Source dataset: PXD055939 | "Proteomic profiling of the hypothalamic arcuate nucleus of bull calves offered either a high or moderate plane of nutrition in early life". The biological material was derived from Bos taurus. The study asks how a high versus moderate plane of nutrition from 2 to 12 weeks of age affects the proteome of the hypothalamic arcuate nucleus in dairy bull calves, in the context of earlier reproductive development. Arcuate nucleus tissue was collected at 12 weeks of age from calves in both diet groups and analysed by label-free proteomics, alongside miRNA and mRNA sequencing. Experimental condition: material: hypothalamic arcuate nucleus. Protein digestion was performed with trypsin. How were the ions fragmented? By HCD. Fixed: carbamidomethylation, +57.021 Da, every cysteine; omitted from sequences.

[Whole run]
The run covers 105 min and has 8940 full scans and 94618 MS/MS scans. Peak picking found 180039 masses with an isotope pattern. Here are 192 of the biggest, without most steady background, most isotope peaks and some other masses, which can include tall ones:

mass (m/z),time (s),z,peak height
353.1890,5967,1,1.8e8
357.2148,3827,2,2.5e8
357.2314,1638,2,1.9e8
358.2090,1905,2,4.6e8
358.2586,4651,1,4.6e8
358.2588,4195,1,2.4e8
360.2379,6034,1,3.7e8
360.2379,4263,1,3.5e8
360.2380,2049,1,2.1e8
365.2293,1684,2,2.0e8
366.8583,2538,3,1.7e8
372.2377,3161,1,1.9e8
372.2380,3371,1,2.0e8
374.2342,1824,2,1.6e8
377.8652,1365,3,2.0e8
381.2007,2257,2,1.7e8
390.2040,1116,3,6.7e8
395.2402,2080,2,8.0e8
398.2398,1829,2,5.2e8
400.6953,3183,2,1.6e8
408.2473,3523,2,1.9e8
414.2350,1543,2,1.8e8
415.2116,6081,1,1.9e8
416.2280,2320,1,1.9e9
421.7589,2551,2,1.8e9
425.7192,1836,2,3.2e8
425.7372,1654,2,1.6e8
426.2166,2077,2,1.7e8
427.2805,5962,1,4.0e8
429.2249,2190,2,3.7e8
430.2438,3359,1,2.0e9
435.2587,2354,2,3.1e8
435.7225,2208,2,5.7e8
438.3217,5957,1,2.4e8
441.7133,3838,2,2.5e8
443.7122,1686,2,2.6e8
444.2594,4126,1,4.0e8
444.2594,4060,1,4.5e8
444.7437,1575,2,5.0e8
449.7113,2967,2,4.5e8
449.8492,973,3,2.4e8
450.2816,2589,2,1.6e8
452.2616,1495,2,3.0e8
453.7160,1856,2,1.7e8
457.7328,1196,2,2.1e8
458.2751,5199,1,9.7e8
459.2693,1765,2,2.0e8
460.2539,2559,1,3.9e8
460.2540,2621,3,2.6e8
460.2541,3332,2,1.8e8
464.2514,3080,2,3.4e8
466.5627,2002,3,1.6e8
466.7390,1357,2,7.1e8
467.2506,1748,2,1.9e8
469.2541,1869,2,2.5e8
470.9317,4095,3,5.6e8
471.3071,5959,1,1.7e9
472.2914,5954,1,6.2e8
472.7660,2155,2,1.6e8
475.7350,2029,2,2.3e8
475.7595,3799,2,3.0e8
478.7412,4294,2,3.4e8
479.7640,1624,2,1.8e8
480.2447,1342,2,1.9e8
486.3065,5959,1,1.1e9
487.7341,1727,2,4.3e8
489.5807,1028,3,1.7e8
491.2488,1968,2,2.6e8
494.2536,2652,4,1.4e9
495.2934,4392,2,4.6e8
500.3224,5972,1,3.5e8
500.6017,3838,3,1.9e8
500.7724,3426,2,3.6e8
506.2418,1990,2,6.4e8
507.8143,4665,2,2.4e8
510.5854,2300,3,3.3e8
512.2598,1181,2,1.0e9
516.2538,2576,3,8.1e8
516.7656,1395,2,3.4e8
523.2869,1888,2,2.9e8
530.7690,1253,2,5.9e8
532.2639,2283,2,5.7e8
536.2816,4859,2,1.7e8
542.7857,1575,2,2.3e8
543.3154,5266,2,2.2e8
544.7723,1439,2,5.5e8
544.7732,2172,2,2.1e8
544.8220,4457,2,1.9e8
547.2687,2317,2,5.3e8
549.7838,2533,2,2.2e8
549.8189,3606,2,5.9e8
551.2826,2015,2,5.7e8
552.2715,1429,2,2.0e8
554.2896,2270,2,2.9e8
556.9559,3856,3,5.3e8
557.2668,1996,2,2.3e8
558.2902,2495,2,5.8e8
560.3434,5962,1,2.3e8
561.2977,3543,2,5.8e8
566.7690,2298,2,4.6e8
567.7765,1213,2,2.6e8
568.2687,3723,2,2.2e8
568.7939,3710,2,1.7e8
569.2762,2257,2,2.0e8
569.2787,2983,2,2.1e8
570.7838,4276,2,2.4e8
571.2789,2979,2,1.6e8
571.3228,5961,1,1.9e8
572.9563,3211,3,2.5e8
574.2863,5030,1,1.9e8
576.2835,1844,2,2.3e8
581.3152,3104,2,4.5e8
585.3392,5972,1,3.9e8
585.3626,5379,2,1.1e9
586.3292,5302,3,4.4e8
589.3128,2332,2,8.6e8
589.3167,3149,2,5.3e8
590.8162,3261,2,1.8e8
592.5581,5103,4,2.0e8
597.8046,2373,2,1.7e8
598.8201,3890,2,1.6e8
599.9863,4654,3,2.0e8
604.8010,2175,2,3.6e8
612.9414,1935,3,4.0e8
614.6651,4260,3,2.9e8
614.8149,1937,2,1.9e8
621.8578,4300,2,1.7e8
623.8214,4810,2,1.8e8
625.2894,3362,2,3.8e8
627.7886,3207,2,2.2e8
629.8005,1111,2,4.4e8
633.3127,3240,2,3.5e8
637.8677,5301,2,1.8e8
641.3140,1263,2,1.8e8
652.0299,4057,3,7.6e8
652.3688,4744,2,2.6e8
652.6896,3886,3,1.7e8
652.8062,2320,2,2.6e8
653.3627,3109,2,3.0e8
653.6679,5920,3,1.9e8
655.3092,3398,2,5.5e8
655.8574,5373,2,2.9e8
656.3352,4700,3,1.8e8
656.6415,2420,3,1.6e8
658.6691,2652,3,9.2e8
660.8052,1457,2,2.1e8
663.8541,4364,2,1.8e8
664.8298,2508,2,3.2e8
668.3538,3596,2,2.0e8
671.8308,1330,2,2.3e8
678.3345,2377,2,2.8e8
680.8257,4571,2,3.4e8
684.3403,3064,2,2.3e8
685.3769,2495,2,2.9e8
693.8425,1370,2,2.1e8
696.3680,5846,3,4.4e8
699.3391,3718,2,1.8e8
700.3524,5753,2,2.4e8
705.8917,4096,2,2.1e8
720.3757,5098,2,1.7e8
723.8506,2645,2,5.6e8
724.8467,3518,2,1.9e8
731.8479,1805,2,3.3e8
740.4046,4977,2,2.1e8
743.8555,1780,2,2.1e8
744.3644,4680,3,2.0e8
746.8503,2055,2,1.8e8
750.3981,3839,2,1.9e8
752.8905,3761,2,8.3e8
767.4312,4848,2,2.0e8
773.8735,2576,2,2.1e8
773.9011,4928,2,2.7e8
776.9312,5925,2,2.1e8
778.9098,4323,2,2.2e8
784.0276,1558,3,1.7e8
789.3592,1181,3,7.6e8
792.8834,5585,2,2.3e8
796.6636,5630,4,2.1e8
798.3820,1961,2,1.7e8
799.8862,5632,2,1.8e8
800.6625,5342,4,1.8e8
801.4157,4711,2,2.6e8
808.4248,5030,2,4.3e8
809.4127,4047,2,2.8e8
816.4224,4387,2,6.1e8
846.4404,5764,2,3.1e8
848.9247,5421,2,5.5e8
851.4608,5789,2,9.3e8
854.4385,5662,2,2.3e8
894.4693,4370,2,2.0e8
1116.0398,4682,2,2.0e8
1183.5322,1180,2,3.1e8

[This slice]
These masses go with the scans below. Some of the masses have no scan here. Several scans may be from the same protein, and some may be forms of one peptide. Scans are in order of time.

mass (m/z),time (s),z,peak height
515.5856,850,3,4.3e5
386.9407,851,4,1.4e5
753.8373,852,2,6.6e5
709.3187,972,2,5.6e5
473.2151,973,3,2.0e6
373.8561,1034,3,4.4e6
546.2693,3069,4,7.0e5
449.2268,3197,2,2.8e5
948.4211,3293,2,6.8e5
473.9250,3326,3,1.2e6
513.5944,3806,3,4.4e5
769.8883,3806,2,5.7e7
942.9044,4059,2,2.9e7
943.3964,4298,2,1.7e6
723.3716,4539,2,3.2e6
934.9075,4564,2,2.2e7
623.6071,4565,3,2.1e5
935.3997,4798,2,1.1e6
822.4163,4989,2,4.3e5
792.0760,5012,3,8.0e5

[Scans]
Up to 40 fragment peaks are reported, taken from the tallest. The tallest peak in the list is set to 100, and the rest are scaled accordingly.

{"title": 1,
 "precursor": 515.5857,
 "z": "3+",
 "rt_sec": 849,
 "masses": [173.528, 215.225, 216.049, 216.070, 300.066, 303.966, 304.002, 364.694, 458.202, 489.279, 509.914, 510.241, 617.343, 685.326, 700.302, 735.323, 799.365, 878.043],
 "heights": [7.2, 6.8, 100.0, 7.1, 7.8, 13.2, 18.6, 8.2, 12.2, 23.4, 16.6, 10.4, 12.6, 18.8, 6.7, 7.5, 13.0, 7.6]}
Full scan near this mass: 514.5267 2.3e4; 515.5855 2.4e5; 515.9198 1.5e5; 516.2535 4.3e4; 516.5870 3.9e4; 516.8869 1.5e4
Interpretation: DRGELNNEQGERK
Estimated probability: 90%
Peak annotations: 364.694 (y6-H2O²⁺), 458.202 (b4), 489.279 (y4), 509.914 (precursor-NH3³⁺), 617.343 (y5), 685.326 (b6), 799.365 (b7)

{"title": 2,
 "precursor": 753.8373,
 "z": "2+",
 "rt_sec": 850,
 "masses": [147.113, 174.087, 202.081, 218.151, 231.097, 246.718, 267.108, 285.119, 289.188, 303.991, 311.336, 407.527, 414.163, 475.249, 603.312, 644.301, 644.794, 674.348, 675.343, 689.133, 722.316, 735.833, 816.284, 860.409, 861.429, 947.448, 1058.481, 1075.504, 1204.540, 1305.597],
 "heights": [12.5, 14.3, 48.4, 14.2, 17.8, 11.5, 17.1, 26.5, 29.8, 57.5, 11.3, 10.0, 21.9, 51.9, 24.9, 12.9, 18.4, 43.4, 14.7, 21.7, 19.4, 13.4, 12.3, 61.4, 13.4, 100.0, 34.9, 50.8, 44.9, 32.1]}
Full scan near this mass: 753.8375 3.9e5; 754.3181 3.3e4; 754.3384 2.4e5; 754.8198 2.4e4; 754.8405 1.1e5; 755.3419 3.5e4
Interpretation: NSTEQSGEAQGEAAK
Estimated probability: 99%
Peak annotations: 147.113 (y1), 174.087 (a2), 202.081 (b2), 218.151 (y2), 231.097 (int. TE), 285.119 (b3-H2O), 289.188 (y3), 414.163 (b4-H2O), 475.249 (y5), 603.312 (y6), 644.301 (y13-H2O²⁺), 644.794 (y13-NH3²⁺), 674.348 (y7), 860.409 (y9), 947.448 (y10), 1058.481 (y11-NH3), 1075.504 (y11), 1204.540 (y12), 1305.597 (y13)

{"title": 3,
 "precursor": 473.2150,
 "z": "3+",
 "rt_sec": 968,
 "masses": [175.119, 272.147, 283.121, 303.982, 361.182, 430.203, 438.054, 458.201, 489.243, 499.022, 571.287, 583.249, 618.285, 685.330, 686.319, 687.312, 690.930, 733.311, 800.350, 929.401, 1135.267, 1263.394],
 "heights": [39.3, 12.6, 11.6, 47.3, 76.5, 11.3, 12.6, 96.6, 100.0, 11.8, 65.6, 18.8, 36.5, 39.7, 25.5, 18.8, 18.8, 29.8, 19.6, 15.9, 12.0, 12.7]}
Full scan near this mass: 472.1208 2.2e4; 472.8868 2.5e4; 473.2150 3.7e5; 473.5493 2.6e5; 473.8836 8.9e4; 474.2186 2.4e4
Interpretation: DRGELNN[Deamidated]EQGER
Estimated probability: 98%
Peak annotations: 175.119 (y1), 361.182 (y3), 430.203 (a4), 458.201 (b4), 489.243 (y4), 571.287 (b5), 618.285 (y5), 685.330 (b6), 733.311 (y6), 800.350 (b7), 929.401 (b8)

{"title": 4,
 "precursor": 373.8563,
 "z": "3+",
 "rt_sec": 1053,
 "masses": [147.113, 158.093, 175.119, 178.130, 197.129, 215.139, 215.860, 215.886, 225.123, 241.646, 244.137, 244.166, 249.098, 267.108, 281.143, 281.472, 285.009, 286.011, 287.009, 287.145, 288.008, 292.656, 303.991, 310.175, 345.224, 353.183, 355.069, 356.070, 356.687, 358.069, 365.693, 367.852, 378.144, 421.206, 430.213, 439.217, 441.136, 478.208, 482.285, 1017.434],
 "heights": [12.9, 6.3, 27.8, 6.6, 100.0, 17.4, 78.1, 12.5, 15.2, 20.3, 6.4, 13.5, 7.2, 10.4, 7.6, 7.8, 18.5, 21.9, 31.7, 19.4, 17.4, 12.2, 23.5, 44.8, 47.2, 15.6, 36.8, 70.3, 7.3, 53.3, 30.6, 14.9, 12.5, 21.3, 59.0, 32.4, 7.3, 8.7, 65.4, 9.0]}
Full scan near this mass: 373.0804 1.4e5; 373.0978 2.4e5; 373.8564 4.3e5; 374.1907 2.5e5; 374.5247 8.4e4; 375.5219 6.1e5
Interpretation: ELEEHHGIR
Estimated probability: 99%
Peak annotations: 158.093 (y1-NH3), 175.119 (y1), 215.139 (a2), 225.123 (b2-H2O), 241.646 (y4²⁺), 310.175 (y5²⁺), 345.224 (y3), 365.693 (y6-H2O²⁺), 367.852 (precursor-H2O³⁺), 430.213 (y7-H2O²⁺), 439.217 (y7²⁺), 482.285 (y4)

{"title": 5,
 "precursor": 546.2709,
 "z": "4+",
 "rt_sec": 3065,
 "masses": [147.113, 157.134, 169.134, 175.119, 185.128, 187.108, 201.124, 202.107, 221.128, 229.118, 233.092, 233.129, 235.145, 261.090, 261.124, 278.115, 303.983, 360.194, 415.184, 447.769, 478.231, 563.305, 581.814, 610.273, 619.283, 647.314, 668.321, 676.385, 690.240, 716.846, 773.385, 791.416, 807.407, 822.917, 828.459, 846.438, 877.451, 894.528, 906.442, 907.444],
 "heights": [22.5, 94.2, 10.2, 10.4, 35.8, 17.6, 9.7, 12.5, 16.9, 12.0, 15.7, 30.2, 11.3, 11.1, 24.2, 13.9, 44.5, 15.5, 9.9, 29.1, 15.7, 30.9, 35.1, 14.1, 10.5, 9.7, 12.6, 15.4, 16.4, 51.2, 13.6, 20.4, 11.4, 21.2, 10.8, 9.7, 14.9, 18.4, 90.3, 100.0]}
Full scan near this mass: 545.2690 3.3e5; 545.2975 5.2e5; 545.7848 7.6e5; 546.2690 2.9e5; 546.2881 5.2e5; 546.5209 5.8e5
Interpretation: YNPYVLPVQCTGKRDEDK
Estimated probability: 90%
Peak annotations: 147.113 (y1), 261.090 (b2-NH3), 278.115 (b2), 478.231 (y12³⁺), 610.273 (y10-NH3²⁺), 619.283 (b5-H2O), 668.321 (y11²⁺), 716.846 (y12²⁺), 773.385 (y13²⁺), 822.917 (y14²⁺)

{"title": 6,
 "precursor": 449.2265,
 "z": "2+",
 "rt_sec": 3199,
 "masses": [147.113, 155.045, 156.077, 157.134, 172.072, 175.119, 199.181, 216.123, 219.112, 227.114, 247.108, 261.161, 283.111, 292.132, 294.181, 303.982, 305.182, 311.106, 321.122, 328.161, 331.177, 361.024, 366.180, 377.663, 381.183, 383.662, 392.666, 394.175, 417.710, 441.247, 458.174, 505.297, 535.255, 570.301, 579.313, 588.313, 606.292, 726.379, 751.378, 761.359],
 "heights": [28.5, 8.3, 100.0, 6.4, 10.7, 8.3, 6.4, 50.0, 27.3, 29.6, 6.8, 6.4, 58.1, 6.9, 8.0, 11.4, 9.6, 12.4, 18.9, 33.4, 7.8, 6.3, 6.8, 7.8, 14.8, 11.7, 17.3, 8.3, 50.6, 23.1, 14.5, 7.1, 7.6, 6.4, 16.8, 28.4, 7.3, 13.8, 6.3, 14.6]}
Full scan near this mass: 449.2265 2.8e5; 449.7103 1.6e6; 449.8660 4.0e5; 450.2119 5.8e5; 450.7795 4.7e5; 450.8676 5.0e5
Interpretation: GNFGEVFK
Estimated probability: 90%
Peak annotations: 147.113 (y1), 155.045 (b2-NH3), 172.072 (b2), 294.181 (y2), 579.313 (y5), 726.379 (y6)

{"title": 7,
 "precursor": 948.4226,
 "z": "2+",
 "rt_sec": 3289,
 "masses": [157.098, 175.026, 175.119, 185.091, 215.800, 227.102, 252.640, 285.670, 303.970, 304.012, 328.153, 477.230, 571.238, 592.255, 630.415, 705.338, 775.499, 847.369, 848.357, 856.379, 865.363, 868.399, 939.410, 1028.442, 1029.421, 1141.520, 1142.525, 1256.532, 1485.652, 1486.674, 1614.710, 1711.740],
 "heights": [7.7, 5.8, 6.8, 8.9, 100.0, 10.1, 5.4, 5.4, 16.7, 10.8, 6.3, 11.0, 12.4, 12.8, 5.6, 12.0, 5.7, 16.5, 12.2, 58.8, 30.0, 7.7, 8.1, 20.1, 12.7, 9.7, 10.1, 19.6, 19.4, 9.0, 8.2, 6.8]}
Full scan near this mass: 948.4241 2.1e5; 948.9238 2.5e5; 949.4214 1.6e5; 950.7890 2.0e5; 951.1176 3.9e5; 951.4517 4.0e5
Interpretation: PSPETQDLYCLDENSK
Estimated probability: 99%
Peak annotations: 157.098 (a2), 185.091 (b2), 227.102 (int. PE), 477.230 (y4), 571.238 (int. PETQD), 592.255 (y5), 705.338 (y6), 847.369 (y7-H2O), 848.357 (y7-NH3), 856.379 (y14²⁺), 865.363 (y7), 868.399 (b8), 939.410 (precursor-H2O²⁺), 1028.442 (y8), 1141.520 (y9), 1142.525 (y9 iso1), 1256.532 (y10), 1485.652 (y12), 1614.710 (y13), 1711.740 (y14)

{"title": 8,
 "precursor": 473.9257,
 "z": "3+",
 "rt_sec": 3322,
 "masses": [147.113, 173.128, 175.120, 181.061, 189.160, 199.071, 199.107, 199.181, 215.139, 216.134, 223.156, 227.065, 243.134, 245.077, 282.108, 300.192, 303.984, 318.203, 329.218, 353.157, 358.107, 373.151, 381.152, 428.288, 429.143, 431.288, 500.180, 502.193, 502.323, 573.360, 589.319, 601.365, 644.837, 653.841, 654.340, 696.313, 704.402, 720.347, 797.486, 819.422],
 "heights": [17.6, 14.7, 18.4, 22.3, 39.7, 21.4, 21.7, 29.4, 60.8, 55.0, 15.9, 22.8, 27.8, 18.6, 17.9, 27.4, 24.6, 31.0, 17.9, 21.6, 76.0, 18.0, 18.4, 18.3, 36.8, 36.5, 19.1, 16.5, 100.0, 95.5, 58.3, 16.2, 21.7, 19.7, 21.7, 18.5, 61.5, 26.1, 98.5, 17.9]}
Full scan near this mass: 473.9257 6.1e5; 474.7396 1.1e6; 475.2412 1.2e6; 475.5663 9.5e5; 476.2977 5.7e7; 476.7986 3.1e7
Interpretation: LEAGDHPVELLAR
Estimated probability: 90%
Peak annotations: 175.120 (y1), 215.139 (a2), 243.134 (b2), 381.152 (int. AGDH), 589.319 (y11²⁺), 601.365 (y5), 644.837 (y12-H2O²⁺), 653.841 (y12²⁺), 654.340 (y12²⁺ iso1), 797.486 (y7)

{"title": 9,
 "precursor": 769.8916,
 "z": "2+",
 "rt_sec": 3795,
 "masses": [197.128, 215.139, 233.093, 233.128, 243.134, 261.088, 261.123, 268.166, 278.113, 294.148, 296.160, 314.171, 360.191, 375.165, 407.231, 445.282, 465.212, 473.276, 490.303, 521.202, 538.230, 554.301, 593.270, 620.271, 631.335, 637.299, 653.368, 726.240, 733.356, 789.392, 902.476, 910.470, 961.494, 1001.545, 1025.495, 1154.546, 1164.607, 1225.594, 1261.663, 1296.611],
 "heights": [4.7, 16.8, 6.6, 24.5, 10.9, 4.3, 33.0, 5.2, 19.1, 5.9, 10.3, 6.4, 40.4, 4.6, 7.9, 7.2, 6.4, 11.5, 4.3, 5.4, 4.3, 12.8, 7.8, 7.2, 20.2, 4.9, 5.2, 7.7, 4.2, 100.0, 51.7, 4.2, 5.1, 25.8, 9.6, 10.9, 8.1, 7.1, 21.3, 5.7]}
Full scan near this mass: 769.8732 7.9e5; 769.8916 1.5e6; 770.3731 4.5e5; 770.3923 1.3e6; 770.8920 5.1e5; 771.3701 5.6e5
Interpretation: YNPYVLPVQCTGK
Estimated probability: 90%
Peak annotations: 197.128 (int. PV), 233.128 (int. PY-CO), 261.088 (b2-NH3), 261.123 (int. PY), 278.113 (b2), 360.191 (int. PYV), 375.165 (b3), 465.212 (y4), 473.276 (int. PYVL), 521.202 (b4-NH3), 538.230 (b4), 593.270 (y5), 620.271 (b5-NH3), 631.335 (y11²⁺), 637.299 (b5), 733.356 (b6-NH3), 789.392 (y7), 902.476 (y8), 1001.545 (y9), 1164.607 (y10), 1261.663 (y11)
Probably mixed in: ELAAEDEQVFLM[Oxidation]K/2 at m/z 769.87, with 243.134 (b2), 294.148 (y2), 314.171 (b3), 407.231 (y3), 554.301 (y4), 653.368 (y5), 910.470 (y7), 1025.495 (y8), 1154.546 (y9), 1296.611 (y11)

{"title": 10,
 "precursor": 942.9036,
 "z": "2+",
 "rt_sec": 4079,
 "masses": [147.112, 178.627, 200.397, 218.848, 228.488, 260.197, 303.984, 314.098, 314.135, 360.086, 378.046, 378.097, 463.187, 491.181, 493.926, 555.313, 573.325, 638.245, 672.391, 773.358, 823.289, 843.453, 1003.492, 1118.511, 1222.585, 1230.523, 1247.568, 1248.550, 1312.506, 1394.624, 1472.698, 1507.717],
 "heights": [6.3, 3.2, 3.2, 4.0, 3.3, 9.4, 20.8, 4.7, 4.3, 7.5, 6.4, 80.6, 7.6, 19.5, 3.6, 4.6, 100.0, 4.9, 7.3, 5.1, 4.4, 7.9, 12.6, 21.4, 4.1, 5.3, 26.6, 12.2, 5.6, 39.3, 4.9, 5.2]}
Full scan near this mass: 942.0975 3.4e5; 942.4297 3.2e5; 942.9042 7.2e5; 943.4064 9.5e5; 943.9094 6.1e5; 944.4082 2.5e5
Interpretation: DDM[Oxidation]IFEDCGNVPSELK
Estimated probability: 99%
Peak annotations: 147.112 (y1), 260.197 (y2), 314.098 (b3-CH4SO), 314.135 (int. PSE), 360.086 (b3-H2O), 378.097 (b3), 463.187 (a4), 491.181 (b4), 555.313 (y5-H2O), 573.325 (y5), 638.245 (b5), 672.391 (y6), 843.453 (y8), 1003.492 (y9), 1118.511 (y10), 1230.523 (y11-NH3), 1247.568 (y11), 1312.506 (b11), 1394.624 (y12), 1507.717 (y13)

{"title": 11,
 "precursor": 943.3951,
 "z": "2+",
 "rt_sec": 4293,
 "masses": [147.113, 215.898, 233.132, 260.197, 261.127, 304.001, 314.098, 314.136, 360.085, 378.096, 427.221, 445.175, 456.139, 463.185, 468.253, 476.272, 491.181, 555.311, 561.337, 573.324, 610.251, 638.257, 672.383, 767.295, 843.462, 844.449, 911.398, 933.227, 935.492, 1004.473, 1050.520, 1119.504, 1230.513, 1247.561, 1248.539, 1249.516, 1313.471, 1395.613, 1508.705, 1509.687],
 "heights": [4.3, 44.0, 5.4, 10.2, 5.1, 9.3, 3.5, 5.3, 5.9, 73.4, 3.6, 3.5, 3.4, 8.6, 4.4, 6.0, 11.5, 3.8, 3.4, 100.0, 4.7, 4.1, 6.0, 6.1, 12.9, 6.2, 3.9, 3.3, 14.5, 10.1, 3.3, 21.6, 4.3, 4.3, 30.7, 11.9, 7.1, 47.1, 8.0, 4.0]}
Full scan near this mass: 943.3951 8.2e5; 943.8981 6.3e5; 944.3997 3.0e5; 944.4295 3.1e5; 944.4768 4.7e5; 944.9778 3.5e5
Relative to scan 10, this peptide measures about 0.98 Da heavier. Shared peaks include scan 10's b3, b4, b5, y1, y2, y5 and y6. Shifted by that mass: that scan's b11 to 1313.471, y8 to 844.449, y9 to 1004.473, y10 to 1119.504, y11 to 1248.539.
Interpretation: DDM[Oxidation]IFEDCGN[Deamidated]VPSELK
Estimated probability: 95%
Peak annotations: 147.113 (y1), 233.132 (int. M[Oxidation]I-CO), 260.197 (y2), 261.127 (int. M[Oxidation]I), 314.098 (b3-CH4SO), 314.136 (int. PSE), 360.085 (b3-H2O), 378.096 (b3), 427.221 (int. PSEL), 463.185 (a4), 476.272 (y4), 491.181 (b4), 555.311 (y5-H2O), 573.324 (y5), 610.251 (a5), 638.257 (b5), 672.383 (y6), 767.295 (b6), 844.449 (y8), 911.398 (precursor-CH4SO²⁺), 1004.473 (y9), 1119.504 (y10), 1248.539 (y11), 1313.471 (b11), 1395.613 (y12), 1508.705 (y13)

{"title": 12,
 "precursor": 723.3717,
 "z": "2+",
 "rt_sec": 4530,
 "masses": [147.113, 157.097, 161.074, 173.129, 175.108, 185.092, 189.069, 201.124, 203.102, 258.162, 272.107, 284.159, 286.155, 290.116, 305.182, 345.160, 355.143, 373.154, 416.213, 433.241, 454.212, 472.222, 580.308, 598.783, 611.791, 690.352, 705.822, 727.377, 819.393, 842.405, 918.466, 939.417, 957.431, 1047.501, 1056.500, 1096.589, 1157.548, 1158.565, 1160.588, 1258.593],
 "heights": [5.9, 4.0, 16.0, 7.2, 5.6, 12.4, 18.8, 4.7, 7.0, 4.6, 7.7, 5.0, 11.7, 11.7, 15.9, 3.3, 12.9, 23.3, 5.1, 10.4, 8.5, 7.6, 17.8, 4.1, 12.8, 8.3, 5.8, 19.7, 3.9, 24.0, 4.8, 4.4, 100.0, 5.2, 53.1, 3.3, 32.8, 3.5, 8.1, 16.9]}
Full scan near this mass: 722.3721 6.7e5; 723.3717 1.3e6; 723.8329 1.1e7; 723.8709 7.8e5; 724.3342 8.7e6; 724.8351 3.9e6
Interpretation: VWLEVEPEGM[Oxidation]LK
Estimated probability: 90%
Peak annotations: 147.113 (y1), 258.162 (a2), 286.155 (b2), 690.352 (y6), 819.393 (y7), 918.466 (y8), 1047.501 (y9), 1096.589 (y10-CH4SO), 1160.588 (y10)

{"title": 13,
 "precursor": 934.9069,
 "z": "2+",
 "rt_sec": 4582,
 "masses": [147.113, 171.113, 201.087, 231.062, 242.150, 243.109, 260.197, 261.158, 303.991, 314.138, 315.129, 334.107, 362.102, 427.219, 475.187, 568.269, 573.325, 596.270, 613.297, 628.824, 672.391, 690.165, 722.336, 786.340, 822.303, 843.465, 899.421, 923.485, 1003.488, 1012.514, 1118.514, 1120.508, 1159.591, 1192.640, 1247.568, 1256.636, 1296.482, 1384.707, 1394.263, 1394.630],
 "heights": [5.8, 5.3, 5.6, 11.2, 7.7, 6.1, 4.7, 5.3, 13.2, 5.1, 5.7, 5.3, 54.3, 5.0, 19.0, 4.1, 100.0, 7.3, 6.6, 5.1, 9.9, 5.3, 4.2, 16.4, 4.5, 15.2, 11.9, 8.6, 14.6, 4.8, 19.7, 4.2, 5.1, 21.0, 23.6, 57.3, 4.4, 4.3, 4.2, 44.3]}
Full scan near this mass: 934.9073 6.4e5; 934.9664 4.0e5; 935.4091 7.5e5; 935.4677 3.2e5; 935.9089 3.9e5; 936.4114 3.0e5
Compared with scan 10, the neutral mass is about 15.99 Da lighter. Recurring here: that scan's y2, y5, y6, y8, y9, y10, y11 and y12. Shifted by that mass: that scan's b3 to 362.102, b4 to 475.187.
Interpretation: DDMIFEDCGNVPSELK
Estimated probability: 99%
Peak annotations: 147.113 (y1), 231.062 (b2), 260.197 (y2), 261.158 (int. IF), 314.138 (int. PSE), 334.107 (a3), 362.102 (b3), 427.219 (int. PSEL), 475.187 (b4), 573.325 (y5), 672.391 (y6), 843.465 (y8), 1003.488 (y9), 1118.514 (y10), 1247.568 (y11), 1296.482 (b11), 1394.630 (y12)
Probably mixed in: AVAENQPFLIEAM[Oxidation]TYR/2 at m/z 934.96, with 171.113 (b2), 242.150 (b3), 613.297 (b6), 1012.514 (y8), 1159.591 (y9), 1256.636 (y10)

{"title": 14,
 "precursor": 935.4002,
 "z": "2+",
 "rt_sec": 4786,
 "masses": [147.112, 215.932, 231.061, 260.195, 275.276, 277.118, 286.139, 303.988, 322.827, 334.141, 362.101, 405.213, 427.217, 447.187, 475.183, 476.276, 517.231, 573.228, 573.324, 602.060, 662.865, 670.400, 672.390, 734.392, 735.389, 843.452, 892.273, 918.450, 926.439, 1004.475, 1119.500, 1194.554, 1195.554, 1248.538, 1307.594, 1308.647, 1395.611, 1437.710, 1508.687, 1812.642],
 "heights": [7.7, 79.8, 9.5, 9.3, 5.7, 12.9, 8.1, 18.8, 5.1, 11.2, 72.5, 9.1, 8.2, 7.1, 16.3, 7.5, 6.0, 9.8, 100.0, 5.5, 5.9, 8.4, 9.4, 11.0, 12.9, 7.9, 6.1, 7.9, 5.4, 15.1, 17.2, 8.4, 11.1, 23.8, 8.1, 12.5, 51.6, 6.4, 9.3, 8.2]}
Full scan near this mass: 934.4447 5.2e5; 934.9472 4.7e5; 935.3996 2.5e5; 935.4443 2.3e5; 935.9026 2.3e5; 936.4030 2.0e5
Relative to scan 13, this peptide measures about 0.99 Da heavier. Shared peaks include scan 13's b2, b3, b4, y1, y2, y5 and y6. Shifted by that mass: that scan's y9 to 1004.475, y10 to 1119.500, y11 to 1248.538, y12 to 1395.611.
Interpretation: DDMIFEDCGN[Deamidated]VPSELK
Estimated probability: 95%
Peak annotations: 147.112 (y1), 231.061 (b2), 260.195 (y2), 277.118 (int. FE), 362.101 (b3), 427.217 (int. PSEL), 447.187 (a4), 475.183 (b4), 476.276 (y4), 573.324 (y5), 672.390 (y6), 1004.475 (y9), 1119.500 (y10), 1248.538 (y11), 1395.611 (y12), 1508.687 (y13)

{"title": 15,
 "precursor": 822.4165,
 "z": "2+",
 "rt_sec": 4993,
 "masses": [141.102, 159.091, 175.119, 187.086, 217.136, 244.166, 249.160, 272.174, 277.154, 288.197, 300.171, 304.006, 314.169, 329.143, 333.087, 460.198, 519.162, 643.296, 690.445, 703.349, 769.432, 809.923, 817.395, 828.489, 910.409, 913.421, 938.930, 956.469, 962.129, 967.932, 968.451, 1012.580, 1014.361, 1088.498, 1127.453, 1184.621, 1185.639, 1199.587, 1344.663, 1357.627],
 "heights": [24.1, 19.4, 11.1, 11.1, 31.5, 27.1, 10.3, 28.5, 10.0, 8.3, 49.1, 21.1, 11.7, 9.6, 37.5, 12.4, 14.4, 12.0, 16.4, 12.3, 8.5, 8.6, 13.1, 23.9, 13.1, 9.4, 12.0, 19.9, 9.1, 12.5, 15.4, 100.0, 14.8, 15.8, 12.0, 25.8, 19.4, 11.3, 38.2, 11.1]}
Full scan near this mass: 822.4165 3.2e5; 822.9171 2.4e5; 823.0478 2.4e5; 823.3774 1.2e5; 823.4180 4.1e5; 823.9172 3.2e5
Interpretation: IWCGDPSPGIVAFPK
Estimated probability: 90%
Peak annotations: 159.091 (Imm-W), 244.166 (y2), 272.174 (a2), 300.171 (b2), 333.087 (int. CGD), 460.198 (b3), 519.162 (int. WCGD), 828.489 (y8), 1012.580 (y10), 1184.621 (y12), 1344.663 (y13)

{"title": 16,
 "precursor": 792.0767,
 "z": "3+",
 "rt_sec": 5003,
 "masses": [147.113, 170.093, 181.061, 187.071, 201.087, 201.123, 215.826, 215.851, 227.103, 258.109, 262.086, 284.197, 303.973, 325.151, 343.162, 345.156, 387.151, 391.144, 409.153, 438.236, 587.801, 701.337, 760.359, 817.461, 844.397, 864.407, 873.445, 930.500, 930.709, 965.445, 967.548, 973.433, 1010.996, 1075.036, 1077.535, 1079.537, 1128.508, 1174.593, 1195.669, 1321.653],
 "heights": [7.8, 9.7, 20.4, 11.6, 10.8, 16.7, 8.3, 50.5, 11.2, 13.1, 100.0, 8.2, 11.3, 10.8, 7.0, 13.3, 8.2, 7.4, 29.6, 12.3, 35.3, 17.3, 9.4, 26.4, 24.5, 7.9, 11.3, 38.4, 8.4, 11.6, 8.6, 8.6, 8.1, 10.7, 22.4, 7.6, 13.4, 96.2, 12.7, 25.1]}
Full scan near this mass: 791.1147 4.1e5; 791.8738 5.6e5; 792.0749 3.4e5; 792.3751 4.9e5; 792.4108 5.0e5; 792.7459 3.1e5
Interpretation: GEAEQPEPELVEVEVGHTALLK
Estimated probability: 90%
Peak annotations: 147.113 (y1), 187.071 (b2), 258.109 (b3), 387.151 (b4), 817.461 (y15²⁺), 930.500 (y17²⁺), 967.548 (y9), 1195.669 (y11)

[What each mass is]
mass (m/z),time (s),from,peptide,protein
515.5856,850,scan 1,DRGELNNEQGERK,ATP1B1
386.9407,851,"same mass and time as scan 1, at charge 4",DRGELNNEQGERK,ATP1B1
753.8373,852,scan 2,NSTEQSGEAQGEAAK,PKIA
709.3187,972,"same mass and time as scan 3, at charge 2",DRGELNN[Deamidated]EQGER,ATP1B1
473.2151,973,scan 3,DRGELNN[Deamidated]EQGER,ATP1B1
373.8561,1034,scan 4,ELEEHHGIR,TALDO1
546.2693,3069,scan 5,YNPYVLPVQCTGKRDEDK,ATP1B1
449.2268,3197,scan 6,GNFGEVFK,FER
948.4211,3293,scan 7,PSPETQDLYCLDENSK,NTRK2
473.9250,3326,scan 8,LEAGDHPVELLAR,SPARC
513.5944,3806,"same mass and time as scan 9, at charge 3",YNPYVLPVQCTGK,ATP1B1
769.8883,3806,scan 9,YNPYVLPVQCTGK,ATP1B1
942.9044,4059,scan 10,DDM[Oxidation]IFEDCGNVPSELK,ATP1B1
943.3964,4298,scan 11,DDM[Oxidation]IFEDCGN[Deamidated]VPSELK,ATP1B1
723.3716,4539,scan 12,VWLEVEPEGM[Oxidation]LK,MCAM
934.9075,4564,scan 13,DDMIFEDCGNVPSELK,ATP1B1
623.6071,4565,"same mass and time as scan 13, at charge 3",DDMIFEDCGNVPSELK,ATP1B1
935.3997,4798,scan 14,DDMIFEDCGN[Deamidated]VPSELK,ATP1B1
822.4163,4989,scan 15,IWCGDPSPGIVAFPK,NTRK2
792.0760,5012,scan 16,GEAEQPEPELVEVEVGHTALLK,MCAM

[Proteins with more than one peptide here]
- Scans 1, 3, 5, 9, 10, 11, 13 and 14: 5 peptides of Sodium/potassium-transporting ATPase subunit beta (ATP1B1, G3MWR4). These scans cover residues 119-147 and 204-221 of its 303 residues.
- Scans 7 and 15: 2 peptides of Tyrosine-protein kinase receptor (NTRK2, A0A3Q1LT44). These scans cover residues 43-57 and 167-182 of its 837 residues.
- Scans 12 and 16: 2 peptides of Cell surface glycoprotein MUC18 (MCAM, E1BHQ9). These scans cover residues 26-47 and 251-262 of its 595 residues.